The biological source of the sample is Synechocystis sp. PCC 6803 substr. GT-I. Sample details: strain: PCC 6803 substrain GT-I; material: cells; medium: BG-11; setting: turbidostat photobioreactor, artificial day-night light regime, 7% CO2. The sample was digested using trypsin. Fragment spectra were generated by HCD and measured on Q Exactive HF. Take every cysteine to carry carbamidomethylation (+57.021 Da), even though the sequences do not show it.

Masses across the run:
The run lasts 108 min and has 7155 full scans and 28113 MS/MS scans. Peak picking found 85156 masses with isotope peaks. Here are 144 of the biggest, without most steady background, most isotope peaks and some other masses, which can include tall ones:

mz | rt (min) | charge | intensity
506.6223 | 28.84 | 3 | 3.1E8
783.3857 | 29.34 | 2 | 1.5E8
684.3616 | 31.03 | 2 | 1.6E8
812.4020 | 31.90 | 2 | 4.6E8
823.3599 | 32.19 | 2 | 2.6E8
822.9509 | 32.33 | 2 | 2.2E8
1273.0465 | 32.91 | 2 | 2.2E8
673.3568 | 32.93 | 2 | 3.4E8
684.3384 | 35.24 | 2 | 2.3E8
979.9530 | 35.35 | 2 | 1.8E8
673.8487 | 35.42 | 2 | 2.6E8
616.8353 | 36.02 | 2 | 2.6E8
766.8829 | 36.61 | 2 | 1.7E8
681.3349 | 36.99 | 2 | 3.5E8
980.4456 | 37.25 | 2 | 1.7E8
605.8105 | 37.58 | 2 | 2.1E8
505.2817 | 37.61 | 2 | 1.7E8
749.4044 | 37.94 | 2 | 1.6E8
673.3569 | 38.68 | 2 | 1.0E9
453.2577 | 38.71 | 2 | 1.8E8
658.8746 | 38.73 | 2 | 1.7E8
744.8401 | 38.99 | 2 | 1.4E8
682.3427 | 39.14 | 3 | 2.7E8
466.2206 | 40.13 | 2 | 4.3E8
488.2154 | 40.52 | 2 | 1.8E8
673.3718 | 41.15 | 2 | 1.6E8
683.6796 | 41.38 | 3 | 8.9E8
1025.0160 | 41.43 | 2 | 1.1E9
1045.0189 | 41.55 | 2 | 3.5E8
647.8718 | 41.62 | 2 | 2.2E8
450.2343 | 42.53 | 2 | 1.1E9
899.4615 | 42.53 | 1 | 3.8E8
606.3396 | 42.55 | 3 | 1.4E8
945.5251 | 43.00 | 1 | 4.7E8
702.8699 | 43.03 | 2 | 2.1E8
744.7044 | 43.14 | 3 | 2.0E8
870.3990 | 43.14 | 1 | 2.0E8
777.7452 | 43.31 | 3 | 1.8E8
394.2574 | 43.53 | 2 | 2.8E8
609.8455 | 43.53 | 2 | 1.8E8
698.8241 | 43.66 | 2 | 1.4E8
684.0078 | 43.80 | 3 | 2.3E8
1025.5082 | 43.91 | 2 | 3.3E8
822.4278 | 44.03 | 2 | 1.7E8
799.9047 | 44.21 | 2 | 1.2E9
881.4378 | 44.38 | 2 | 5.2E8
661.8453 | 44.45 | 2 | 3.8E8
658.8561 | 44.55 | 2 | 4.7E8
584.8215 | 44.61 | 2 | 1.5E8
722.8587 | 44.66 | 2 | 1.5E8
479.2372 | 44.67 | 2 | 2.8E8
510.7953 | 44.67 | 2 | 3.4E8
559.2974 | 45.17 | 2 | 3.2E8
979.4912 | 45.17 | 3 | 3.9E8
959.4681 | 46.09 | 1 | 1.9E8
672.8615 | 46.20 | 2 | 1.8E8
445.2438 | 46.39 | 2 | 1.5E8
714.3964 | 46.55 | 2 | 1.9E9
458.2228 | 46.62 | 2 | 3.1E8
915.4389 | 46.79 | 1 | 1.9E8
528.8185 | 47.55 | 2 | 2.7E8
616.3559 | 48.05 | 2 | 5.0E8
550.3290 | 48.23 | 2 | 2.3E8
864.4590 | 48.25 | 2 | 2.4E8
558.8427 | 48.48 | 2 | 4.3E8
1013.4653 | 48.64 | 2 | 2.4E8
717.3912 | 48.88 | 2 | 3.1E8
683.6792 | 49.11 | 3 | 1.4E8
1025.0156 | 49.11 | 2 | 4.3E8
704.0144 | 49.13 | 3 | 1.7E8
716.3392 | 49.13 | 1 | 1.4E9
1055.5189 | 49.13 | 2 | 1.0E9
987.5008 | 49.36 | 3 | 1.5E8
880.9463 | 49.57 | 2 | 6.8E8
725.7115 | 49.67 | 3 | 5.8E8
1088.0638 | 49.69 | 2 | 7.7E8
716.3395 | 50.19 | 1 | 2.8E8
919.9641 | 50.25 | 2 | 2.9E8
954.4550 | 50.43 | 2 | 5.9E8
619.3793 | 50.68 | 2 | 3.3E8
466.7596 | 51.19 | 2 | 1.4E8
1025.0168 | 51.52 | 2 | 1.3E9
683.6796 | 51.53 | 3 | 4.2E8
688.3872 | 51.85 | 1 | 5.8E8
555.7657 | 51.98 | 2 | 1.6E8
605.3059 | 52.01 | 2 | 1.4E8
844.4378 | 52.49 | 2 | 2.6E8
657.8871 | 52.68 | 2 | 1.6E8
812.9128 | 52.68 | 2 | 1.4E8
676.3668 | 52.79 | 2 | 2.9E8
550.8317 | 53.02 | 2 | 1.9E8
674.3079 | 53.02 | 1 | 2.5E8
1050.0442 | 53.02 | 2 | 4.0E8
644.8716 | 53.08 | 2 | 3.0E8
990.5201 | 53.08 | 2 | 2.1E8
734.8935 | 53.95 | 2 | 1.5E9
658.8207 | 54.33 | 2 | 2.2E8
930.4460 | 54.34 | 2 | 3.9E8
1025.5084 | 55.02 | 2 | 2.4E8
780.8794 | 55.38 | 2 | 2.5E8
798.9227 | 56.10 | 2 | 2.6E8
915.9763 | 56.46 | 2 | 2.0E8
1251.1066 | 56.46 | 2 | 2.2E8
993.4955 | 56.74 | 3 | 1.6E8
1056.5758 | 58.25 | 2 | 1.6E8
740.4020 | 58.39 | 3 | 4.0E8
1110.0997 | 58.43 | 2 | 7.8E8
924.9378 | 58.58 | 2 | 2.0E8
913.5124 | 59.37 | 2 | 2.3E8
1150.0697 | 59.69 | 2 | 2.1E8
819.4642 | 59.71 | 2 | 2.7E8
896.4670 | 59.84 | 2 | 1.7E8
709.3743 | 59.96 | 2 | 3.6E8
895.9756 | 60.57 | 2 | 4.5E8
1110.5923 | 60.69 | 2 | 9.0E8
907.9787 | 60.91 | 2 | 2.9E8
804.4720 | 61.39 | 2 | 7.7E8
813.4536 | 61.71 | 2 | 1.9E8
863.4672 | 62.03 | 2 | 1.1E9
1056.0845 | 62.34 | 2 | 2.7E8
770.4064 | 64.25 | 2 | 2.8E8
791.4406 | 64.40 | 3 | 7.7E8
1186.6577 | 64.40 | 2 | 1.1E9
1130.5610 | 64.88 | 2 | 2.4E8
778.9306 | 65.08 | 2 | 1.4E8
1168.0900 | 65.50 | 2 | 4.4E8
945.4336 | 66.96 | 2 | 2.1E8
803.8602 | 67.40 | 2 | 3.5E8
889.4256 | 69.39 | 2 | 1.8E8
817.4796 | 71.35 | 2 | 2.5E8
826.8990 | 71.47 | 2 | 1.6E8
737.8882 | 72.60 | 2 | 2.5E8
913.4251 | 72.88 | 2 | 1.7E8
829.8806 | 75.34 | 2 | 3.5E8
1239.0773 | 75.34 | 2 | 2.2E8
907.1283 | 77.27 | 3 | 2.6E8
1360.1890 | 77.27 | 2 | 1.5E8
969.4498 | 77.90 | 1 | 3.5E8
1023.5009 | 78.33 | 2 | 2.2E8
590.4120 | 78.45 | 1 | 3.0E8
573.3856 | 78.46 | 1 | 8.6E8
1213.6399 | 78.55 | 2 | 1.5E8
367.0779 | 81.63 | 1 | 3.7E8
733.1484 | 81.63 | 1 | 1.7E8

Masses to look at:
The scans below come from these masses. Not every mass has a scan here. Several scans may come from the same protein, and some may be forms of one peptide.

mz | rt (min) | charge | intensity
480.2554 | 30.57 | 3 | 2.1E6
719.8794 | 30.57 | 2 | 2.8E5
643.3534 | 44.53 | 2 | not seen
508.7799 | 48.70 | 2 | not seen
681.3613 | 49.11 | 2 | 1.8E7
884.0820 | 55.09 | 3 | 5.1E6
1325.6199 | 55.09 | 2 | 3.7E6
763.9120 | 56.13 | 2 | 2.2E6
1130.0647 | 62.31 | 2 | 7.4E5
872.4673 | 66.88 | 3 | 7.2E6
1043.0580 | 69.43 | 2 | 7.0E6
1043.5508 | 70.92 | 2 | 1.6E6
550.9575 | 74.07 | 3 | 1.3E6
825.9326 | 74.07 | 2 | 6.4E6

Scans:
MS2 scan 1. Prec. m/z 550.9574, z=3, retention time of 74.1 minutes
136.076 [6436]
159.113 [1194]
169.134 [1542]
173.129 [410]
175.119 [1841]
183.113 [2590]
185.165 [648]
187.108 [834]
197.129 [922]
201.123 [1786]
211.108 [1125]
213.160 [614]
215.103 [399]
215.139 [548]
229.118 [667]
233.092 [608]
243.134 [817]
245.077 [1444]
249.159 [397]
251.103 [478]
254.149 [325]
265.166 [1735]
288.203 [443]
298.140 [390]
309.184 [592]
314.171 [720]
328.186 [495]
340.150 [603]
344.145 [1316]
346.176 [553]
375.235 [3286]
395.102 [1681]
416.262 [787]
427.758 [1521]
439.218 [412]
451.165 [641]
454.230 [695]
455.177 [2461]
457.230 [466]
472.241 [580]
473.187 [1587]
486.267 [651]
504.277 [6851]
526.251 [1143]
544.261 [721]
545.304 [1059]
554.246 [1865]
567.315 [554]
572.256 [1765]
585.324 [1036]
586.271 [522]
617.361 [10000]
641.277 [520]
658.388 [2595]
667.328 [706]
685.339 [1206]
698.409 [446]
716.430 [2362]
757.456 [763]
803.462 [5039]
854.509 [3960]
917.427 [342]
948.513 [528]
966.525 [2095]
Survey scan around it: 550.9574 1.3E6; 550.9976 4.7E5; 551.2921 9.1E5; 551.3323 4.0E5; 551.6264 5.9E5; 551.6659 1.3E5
Possible identities:
1. EVEDVLYSVLESIR, confident, 99%
Source protein: Methionine--tRNA ligase (metG, Q55729)
Matched peaks:
  136.076 imm. Y
  159.113 SV-28 internal
  175.119 y1
  185.165 VL-28 internal
  187.108 SV internal
  201.123 a2
  211.108 b2-18
  213.160 VL internal
  215.103 DV internal
  215.139 LE-28 internal
  229.118 b2
  233.092 YS-18 internal
  243.134 LE internal
  245.077 ED internal
  251.103 YS internal
  288.203 y2
  309.184 y5^2
  328.186 DVL internal
  340.150 b3-18
  344.145 VED internal
  375.235 y3
  455.177 b4-18
  457.230 EDVL internal
  473.187 b4
  486.267 y4-18
  504.277 y4
  544.261 a5
  554.246 b5-18
  572.256 b5
  617.361 y5
  667.328 b6-18
  685.339 b6
  716.430 y6
  803.462 y7
  917.427 b8-18
  948.513 y8-18
  966.525 y8

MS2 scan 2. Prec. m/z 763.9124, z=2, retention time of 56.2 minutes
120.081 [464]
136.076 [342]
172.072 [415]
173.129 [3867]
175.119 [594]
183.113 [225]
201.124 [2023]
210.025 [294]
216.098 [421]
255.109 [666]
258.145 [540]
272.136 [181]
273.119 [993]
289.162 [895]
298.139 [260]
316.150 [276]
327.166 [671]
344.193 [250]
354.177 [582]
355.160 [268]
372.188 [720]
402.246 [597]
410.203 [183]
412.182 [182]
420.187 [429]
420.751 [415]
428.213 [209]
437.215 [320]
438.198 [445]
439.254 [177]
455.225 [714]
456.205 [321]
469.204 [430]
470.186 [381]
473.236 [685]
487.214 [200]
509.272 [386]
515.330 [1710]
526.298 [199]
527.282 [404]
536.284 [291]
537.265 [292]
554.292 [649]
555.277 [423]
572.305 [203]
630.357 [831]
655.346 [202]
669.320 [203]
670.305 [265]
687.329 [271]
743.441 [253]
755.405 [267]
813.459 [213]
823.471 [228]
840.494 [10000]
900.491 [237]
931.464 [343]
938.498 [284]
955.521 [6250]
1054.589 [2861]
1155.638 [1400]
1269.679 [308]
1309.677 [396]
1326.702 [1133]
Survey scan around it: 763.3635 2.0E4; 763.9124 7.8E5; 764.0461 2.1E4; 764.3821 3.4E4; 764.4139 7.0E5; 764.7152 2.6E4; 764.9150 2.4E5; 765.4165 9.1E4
Possible identities:
1. SLGNTVDPLDLINR, confident, 99%
Source protein: Methionine--tRNA ligase (metG, Q55729)
Matched peaks:
  172.072 GN internal
  173.129 a2
  175.119 y1
  183.113 b2-18
  201.124 b2
  216.098 NT internal
  255.109 GNT-18 internal
  258.145 b3
  272.136 y2-17
  273.119 GNT internal
  289.162 y2
  298.139 TVD-18 internal
  316.150 TVD internal
  344.193 a4
  354.177 b4-18
  355.160 b4-17
  372.188 b4
  402.246 y3
  420.751 y7^2
  439.254 PLDL internal
  455.225 b5-18
  456.205 b5-17
  473.236 b5
  515.330 y4
  554.292 b6-18
  555.277 b6-17
  572.305 b6
  630.357 y5
  655.346 y12-17^2
  669.320 b7-18
  670.305 b7-17
  687.329 b7
  743.441 y6
  755.405 p-17^2
  823.471 y7-17
  840.494 y7
  938.498 y8-17
  955.521 y8
  1054.589 y9
  1155.638 y10
  1269.679 y11
  1309.677 y12-17
  1326.702 y12

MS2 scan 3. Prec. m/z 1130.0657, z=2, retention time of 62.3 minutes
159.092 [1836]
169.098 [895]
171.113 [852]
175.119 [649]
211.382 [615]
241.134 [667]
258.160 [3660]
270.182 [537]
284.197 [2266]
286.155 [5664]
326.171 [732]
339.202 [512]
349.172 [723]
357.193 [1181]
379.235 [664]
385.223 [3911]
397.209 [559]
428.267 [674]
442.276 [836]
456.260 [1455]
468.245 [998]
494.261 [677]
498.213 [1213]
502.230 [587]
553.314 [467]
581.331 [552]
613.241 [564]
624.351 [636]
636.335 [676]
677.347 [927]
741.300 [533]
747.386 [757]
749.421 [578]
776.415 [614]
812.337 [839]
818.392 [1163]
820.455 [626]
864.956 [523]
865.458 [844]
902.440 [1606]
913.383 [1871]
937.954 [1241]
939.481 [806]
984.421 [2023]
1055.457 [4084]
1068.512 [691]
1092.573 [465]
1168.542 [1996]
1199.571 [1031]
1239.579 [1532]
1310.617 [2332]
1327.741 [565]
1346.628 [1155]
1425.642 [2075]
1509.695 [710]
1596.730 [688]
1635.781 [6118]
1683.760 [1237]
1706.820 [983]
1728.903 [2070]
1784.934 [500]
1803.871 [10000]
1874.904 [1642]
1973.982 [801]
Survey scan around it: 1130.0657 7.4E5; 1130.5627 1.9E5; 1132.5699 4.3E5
Possible identities:
1. WVVAPAPIDAAIAATAQDYCR, confident, 99%
Source protein: N5-carboxyaminoimidazole ribonucleotide synthase (purK, P74724)
Matched peaks:
  159.092 imm. W
  169.098 AP internal
  171.113 VA internal
  175.119 y1
  258.160 a2
  270.182 VVA internal
  286.155 b2
  326.171 PID internal
  339.202 VAPA internal
  379.235 PAPI internal
  385.223 b3
  397.209 APID internal
  428.267 a4
  456.260 b4
  468.245 PIDAA internal
  494.261 PAPID internal
  498.213 y3
  553.314 b5
  581.331 PIDAAI internal
  613.241 y4
  624.351 b6
  741.300 y5
  812.337 y6
  818.392 y15^2
  902.440 y17^2
  913.383 y7
  937.954 y18^2
  984.421 y8
  1055.457 y9
  1168.542 y10
  1239.579 y11
  1310.617 y12
  1425.642 y13
  1635.781 y15
  1706.820 y16
  1803.871 y17
  1874.904 y18
  1973.982 y19

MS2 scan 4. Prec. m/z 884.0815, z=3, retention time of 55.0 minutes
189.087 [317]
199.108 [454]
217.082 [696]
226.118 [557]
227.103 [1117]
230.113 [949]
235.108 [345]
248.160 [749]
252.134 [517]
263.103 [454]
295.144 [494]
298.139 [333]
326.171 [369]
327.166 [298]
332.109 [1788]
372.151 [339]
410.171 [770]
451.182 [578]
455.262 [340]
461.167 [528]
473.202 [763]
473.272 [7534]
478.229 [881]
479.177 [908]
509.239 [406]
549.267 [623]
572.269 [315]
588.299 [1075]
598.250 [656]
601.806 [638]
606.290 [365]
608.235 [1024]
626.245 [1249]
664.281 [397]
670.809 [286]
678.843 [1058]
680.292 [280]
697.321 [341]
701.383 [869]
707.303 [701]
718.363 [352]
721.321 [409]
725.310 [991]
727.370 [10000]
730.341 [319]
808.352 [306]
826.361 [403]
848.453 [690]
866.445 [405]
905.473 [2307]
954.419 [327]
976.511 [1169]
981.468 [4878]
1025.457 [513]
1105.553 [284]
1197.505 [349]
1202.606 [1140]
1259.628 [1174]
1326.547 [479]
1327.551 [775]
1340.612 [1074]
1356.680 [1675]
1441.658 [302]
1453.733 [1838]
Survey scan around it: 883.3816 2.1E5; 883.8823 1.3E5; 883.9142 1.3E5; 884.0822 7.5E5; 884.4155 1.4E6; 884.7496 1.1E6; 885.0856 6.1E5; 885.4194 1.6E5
Possible identities:
1. SEDFFVTQAGDPPGPEAGFIDPQTK, confident, 99%
Source protein: Putative thylakoid lumen peptidyl-prolyl cis-trans isomerase sll0408 (sll0408, Q55118)
Matched peaks:
  189.087 a2
  199.108 PE-28 internal
  217.082 b2
  226.118 PQ internal
  227.103 PE internal
  230.113 TQ internal
  235.108 DF-28 internal
  248.160 y2
  252.134 PPG internal
  263.103 DF internal
  295.144 FF internal
  298.139 PEA internal
  326.171 IDP internal
  327.166 PQT internal
  332.109 b3
  372.151 QAGD internal
  410.171 DFF internal
  451.182 a4
  455.262 y4-18
  461.167 b4-18
  473.272 y4
  478.229 PPGPE internal
  479.177 b4
  509.239 DFFV internal
  549.267 PPGPEA internal
  588.299 y5
  598.250 a5
  601.806 y11^2
  608.235 b5-18
  626.245 b5
  678.843 y13^2
  697.321 a6
  701.383 y6
  707.303 b6-18
  718.363 y14-18^2
  725.310 b6
  727.370 y14^2
  808.352 b7-18
  826.361 b7
  848.453 y7
  905.473 y8
  954.419 b8
  976.511 y9
  1025.457 b9
  1105.553 y10
  1197.505 b11
  1202.606 y11
  1259.628 y12
  1356.680 y13
  1453.733 y14

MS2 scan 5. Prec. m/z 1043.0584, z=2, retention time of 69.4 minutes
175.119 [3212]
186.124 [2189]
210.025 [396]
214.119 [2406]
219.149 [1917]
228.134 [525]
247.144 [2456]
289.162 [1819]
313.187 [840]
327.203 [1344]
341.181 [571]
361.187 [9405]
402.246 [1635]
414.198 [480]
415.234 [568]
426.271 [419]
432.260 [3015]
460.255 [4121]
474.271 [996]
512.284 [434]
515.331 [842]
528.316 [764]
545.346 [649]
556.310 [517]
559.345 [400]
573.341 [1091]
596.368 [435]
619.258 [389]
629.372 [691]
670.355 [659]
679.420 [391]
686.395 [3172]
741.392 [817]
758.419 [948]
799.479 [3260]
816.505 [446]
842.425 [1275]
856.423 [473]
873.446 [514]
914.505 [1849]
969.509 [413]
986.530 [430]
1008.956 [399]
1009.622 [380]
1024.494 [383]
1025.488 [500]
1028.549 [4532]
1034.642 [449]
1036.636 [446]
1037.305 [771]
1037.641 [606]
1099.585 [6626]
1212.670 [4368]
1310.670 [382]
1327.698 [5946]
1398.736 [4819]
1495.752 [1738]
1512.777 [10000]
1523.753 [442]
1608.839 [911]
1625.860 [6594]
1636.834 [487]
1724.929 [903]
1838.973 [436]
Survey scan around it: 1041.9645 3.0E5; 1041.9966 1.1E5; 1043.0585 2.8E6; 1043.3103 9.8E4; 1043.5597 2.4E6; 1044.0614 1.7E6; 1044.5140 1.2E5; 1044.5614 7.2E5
Possible identities:
1. FVNVLNADLANDLGNLLNR, confident, 99%
Source protein: Methionine--tRNA ligase (metG, Q55729)
Matched peaks:
  175.119 y1
  186.124 VN-28 internal
  214.119 VN internal
  219.149 a2
  228.134 LN internal
  247.144 b2
  289.162 y2
  313.187 VNV internal
  327.203 NVL internal
  361.187 b3
  402.246 y3
  414.198 LNAD internal
  426.271 VNVL internal
  432.260 a4
  460.255 b4
  515.331 y4
  545.346 a5
  556.310 b5-17
  573.341 b5
  629.372 y5
  670.355 b6-17
  686.395 y6
  741.392 b7-17
  758.419 b7
  799.479 y7
  856.423 b8-17
  873.446 b8
  914.505 y8
  986.530 b9
  1028.549 y9
  1099.585 y10
  1212.670 y11
  1310.670 y12-17
  1327.698 y12
  1398.736 y13
  1495.752 y14-17
  1512.777 y14
  1608.839 y15-17
  1625.860 y15
  1724.929 y16
  1838.973 y17

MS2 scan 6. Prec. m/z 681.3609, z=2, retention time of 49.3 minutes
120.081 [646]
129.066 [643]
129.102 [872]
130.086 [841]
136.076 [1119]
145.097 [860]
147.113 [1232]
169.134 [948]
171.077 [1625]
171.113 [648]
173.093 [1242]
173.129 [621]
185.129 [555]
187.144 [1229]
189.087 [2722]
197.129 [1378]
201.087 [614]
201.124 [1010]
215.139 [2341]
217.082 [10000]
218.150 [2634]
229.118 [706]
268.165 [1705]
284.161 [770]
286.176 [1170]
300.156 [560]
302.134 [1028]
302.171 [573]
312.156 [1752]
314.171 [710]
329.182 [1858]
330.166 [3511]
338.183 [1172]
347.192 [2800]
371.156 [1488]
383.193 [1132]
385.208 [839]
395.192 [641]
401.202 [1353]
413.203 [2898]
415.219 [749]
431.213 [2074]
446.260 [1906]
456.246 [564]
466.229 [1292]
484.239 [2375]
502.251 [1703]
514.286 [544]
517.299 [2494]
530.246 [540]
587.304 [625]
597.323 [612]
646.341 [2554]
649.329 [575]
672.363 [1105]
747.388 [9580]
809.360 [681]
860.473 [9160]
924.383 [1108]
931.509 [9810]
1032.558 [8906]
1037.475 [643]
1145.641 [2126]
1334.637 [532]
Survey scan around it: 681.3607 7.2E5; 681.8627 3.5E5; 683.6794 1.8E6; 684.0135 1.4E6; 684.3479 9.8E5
Possible identities:
1. TDLTALTEAVEAK, confident, 99%
Source protein: Putative thylakoid lumen peptidyl-prolyl cis-trans isomerase sll0408 (sll0408, Q55118)
Matched peaks:
  129.102 y1-18
  130.086 y1-17
  145.097 TA-28 internal
  147.113 y1
  171.113 AV internal
  173.093 TA internal
  185.129 AL internal
  187.144 LT-28 internal
  189.087 a2
  197.129 LT-18 internal
  201.087 EA internal
  201.124 y2-17
  215.139 LT internal
  217.082 b2
  218.150 y2
  229.118 DL internal
  268.165 LTA-18 internal
  286.176 LTA internal
  300.156 EAV internal
  302.134 TEA internal
  302.171 a3
  312.156 b3-18
  329.182 y3-18
  330.166 b3
  347.192 y3
  401.202 DLTA internal
  413.203 b4-18
  415.219 ALTE internal
  431.213 b4
  446.260 y4
  484.239 b5-18
  502.251 b5
  517.299 y5
  597.323 b6-18
  646.341 y6
  672.363 p-18^2
  747.388 y7
  860.473 y8
  931.509 y9
  1032.558 y10
  1145.641 y11

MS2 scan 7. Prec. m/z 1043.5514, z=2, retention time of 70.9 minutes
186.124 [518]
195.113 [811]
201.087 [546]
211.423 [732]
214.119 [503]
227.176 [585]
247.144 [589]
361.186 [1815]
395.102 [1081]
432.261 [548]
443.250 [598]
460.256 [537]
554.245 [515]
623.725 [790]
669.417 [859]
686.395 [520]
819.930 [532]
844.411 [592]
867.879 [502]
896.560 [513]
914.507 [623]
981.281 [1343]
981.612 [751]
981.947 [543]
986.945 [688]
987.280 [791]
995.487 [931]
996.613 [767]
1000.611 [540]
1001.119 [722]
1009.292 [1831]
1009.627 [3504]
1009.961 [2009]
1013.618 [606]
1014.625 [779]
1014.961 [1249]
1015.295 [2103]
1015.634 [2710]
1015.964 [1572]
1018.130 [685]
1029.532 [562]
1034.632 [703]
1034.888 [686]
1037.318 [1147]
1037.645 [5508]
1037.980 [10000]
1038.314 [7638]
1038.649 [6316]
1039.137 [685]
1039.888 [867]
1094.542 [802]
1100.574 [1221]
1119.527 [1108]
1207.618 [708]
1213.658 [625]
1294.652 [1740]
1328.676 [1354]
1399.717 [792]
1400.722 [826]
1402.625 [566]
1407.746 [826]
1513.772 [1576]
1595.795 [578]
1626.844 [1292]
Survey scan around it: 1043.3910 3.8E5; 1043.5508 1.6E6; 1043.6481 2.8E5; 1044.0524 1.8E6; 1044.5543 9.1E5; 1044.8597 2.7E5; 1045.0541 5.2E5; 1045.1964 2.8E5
Relative to scan 5, this peptide measures about 0.99 Da heavier. Recurring here: that scan's b2, b3, b4, y6 and y8. Moved by the same mass: that scan's y9 to 1029.532, y10 to 1100.574, y11 to 1213.658, y12 to 1328.676, y13 to 1399.717.
Possible identities:
1. FVNVLNADLAN[Deamidated]DLGNLLNR, probable, 90%
Source protein: Methionine--tRNA ligase (metG, Q55729)
Matched peaks:
  247.144 b2
  361.186 b3
  432.261 a4
  460.256 b4
  686.395 y6
  914.507 y8
  1029.532 y9
  1100.574 y10
  1213.658 y11
  1328.676 y12
  1399.717 y13
  1400.722 y13 isotope
  1513.772 y14
  1626.844 y15

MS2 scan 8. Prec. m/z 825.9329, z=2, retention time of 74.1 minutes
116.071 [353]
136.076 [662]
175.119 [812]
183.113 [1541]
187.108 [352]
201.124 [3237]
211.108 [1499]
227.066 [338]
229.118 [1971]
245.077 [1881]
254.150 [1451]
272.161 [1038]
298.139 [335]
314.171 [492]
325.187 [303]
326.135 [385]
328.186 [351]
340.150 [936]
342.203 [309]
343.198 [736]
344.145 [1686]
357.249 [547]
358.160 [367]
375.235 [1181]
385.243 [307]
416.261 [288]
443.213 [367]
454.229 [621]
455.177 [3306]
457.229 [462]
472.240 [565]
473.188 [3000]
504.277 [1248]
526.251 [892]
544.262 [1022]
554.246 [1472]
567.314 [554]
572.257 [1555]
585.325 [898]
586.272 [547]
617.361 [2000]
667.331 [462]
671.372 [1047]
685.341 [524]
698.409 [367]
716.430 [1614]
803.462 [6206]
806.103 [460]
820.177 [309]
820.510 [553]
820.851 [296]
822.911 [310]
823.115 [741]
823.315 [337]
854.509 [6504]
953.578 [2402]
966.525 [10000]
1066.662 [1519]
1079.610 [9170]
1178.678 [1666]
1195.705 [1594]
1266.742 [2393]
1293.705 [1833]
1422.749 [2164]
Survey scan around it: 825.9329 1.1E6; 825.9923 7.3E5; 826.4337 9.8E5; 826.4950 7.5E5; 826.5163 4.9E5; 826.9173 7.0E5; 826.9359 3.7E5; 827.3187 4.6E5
Same neutral mass as scan 1, in a different charge state and at about the same time. Recurring here: that scan's b6, y1, y3, y4, y5, y6, y7 and y8.
Possible identities:
1. EVEDVLYSVLESIR, confident, 99%
Source protein: Methionine--tRNA ligase (metG, Q55729)
Matched peaks:
  136.076 imm. Y
  175.119 y1
  187.108 SV internal
  201.124 a2
  211.108 b2-18
  227.066 ED-18 internal
  229.118 b2
  245.077 ED internal
  326.135 VED-18 internal
  328.186 DVL internal
  340.150 b3-18
  342.203 VLE internal
  344.145 VED internal
  358.160 b3
  375.235 y3
  443.213 VEDV internal
  455.177 b4-18
  457.229 EDVL internal
  473.188 b4
  504.277 y4
  544.262 a5
  554.246 b5-18
  572.257 b5
  617.361 y5
  667.331 b6-18
  685.341 b6
  716.430 y6
  803.462 y7
  966.525 y8
  1079.610 y9
  1178.678 y10
  1293.705 y11
  1422.749 y12
Probable second peptide in the scan: ISAIAELVPVLEAVAR [z=2] - b3 272.161, b4 385.243, y4 416.261, b6 585.325, b7 698.409, y8 854.509, y9 953.578, y10 1066.662, y11 1195.705, y12 1266.742

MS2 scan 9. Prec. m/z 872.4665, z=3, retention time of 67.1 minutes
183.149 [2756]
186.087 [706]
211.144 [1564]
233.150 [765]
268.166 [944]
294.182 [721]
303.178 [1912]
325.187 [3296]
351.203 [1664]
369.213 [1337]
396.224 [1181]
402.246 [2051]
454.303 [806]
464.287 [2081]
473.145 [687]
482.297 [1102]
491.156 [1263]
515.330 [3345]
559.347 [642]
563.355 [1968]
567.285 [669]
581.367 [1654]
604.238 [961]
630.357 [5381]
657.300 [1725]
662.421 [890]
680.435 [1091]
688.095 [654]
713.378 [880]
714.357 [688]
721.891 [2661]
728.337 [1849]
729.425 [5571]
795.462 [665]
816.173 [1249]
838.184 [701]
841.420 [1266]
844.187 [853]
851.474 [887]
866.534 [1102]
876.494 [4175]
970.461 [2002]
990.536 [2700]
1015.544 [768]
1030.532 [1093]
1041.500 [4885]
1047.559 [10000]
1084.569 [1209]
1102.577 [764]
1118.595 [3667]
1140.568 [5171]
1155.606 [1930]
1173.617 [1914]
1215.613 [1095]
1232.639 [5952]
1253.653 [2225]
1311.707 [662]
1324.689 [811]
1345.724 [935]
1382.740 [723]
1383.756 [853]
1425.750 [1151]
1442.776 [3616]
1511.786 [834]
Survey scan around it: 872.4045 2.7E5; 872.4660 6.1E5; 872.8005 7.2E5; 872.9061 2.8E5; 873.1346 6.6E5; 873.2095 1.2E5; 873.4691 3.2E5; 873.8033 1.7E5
Possible identities:
1. GPLTIVVDGYSAPINAGNFVDLVQR, confident, 99%
Source protein: Putative thylakoid lumen peptidyl-prolyl cis-trans isomerase sll0408 (sll0408, Q55118)
Matched peaks:
  183.149 PL-28 internal
  186.087 NA internal
  211.144 PL internal
  268.166 b3
  303.178 y2
  325.187 PIN internal
  351.203 b4-18
  369.213 b4
  396.224 APIN internal
  402.246 y3
  454.303 a5
  464.287 b5-18
  482.297 b5
  515.330 y4
  563.355 b6-18
  567.285 PINAGN internal
  581.367 b6
  630.357 y5
  662.421 b7-18
  680.435 b7
  713.378 y13-17^2
  721.891 y13^2
  729.425 y6
  795.462 b8
  876.494 y7
  990.536 y8
  1015.544 b10
  1030.532 y9-17
  1047.559 y9
  1084.569 b11-18
  1102.577 b11
  1118.595 y10
  1155.606 b12-18
  1173.617 b12
  1215.613 y11-17
  1232.639 y11
  1345.724 y12
  1383.756 b14
  1425.750 y13-17
  1442.776 y13
Probable second peptide in the scan: GDCSAIVAEIAGYFDR [z=2] - b5 491.156, b6 604.238, y5 657.300, y6 728.337, y7 841.420, y8 970.461, y9 1041.500, y10 1140.568, y11 1253.653, y12 1324.689

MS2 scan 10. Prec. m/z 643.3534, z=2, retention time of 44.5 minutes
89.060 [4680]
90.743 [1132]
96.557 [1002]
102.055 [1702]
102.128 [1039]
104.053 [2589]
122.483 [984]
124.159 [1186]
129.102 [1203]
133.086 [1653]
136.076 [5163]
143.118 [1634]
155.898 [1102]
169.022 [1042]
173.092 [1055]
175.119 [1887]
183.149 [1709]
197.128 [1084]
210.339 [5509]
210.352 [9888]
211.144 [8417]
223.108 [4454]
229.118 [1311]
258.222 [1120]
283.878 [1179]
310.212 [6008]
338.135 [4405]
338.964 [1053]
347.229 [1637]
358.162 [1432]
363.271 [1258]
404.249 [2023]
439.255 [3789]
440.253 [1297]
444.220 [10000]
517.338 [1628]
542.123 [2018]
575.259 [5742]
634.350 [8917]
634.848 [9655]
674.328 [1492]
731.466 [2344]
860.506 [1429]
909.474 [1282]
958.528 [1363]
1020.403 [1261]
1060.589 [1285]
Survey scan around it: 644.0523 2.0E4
Possible identities:
1. QPEAETLLGSIK, confident, 99%
Source protein: Putative thylakoid lumen peptidyl-prolyl cis-trans isomerase sll0408 (sll0408, Q55118)
Matched peaks:
  102.055 imm. E
  129.102 y1-18
  338.135 b3-17
  347.229 y3
  404.249 y4
  517.338 y5
  634.350 p-18^2
  634.848 p-18^2 isotope
  731.466 y7
  860.506 y8
  1060.589 y10

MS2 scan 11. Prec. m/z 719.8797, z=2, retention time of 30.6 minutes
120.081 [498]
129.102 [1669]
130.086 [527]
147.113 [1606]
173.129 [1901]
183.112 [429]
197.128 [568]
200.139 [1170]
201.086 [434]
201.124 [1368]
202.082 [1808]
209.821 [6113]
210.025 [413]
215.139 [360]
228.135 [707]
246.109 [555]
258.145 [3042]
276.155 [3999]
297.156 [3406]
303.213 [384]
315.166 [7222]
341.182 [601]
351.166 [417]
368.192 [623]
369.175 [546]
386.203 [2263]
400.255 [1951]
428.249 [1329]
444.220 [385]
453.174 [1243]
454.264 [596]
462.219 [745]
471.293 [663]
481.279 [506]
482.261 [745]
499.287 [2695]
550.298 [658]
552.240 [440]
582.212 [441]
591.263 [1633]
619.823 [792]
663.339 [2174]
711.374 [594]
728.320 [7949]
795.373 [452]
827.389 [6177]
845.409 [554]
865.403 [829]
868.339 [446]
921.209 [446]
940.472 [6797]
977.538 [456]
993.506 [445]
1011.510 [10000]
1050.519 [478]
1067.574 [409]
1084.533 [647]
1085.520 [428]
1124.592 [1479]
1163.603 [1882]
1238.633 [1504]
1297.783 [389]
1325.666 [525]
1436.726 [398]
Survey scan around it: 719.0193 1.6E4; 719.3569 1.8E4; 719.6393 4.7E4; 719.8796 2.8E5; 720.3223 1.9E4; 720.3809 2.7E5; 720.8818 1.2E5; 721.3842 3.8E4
Possible identities:
1. LSNLALVHEADEK, confident, 99%
Source protein: Large ribosomal subunit protein bL35 (rpmI, P48959)
Matched peaks:
  129.102 y1-18
  130.086 y1-17
  147.113 y1
  173.129 a2
  183.112 b2-18
  200.139 NL-28 internal
  201.086 EA internal
  201.124 b2
  202.082 SN internal
  228.135 NL internal
  258.145 y2-18
  276.155 y2
  297.156 b3-18
  315.166 b3
  386.203 SNLA internal
  400.255 a4
  428.249 b4
  453.174 HEAD internal
  462.219 y4
  471.293 a5
  481.279 b5-18
  482.261 b5-17
  499.287 b5
  591.263 y5
  619.823 y11^2
  663.339 y12^2
  711.374 p-17^2
  728.320 y6
  827.389 y7
  940.472 y8
  977.538 b9
  993.506 y9-18
  1011.510 y9
  1124.592 y10
  1163.603 b11
  1238.633 y11
  1325.666 y12

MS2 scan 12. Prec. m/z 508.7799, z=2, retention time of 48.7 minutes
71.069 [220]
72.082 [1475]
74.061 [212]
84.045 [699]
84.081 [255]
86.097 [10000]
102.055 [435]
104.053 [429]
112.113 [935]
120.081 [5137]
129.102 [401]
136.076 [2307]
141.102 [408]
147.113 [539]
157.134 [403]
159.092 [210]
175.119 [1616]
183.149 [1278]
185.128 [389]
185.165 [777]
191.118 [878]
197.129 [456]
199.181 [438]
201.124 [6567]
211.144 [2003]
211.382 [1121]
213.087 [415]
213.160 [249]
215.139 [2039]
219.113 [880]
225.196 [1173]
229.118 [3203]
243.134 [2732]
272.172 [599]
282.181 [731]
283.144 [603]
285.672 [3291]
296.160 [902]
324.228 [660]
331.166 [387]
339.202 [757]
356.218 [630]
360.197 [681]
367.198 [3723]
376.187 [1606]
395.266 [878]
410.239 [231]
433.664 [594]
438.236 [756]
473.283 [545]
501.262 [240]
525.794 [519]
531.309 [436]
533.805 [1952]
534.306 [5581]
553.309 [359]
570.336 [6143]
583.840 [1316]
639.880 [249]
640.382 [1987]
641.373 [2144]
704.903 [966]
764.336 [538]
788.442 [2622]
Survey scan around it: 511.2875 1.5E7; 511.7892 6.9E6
Possible identities:
1. DIFAPLANR, confident, 99%
Source protein: Probable guanosine-3',5'-bis(diphosphate) 3'-pyrophosphohydrolase (spoT, P74007)
Matched peaks:
  86.097 imm. L/I
  120.081 imm. F
  157.134 LA-28 internal
  175.119 y1
  183.149 PL-28 internal
  185.128 LA internal
  191.118 FA-28 internal
  201.124 a2
  211.144 PL internal
  219.113 FA internal
  229.118 b2
  282.181 APL internal
  285.672 y5^2
  360.197 y3
  376.187 b3
  473.283 y4
  553.309 y5-17
  570.336 y5
  641.373 y6
  788.442 y7

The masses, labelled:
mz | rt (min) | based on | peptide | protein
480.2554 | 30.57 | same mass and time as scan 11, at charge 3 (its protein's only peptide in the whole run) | LSNLALVHEADEK | rpmI (rests on one peptide)
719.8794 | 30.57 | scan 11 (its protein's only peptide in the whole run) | LSNLALVHEADEK | rpmI (rests on one peptide)
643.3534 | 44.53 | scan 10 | QPEAETLLGSIK | sll0408
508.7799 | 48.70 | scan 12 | DIFAPLANR | spoT
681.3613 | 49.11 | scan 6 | TDLTALTEAVEAK | sll0408
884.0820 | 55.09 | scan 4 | SEDFFVTQAGDPPGPEAGFIDPQTK | sll0408
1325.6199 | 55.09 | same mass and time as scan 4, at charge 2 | SEDFFVTQAGDPPGPEAGFIDPQTK | sll0408
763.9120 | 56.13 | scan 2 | SLGNTVDPLDLINR | metG
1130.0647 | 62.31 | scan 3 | WVVAPAPIDAAIAATAQDYCR | purK
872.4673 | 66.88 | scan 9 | GPLTIVVDGYSAPINAGNFVDLVQR | sll0408
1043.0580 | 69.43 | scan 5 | FVNVLNADLANDLGNLLNR | metG
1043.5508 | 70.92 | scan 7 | FVNVLNADLAN[Deamidated]DLGNLLNR | metG
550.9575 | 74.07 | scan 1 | EVEDVLYSVLESIR | metG
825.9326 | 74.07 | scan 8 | EVEDVLYSVLESIR | metG

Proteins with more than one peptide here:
- Scans 1, 2, 5, 7 and 8: 3 peptides of Methionine--tRNA ligase (metG, Q55729). These scans cover residues 309-322, 349-367 and 448-461 of its 532 residues.
- Scans 4, 6, 9 and 10: 4 peptides of Putative thylakoid lumen peptidyl-prolyl cis-trans isomerase sll0408 (sll0408, Q55118). These scans cover residues 123-147, 201-225 and 236-260 of its 379 residues.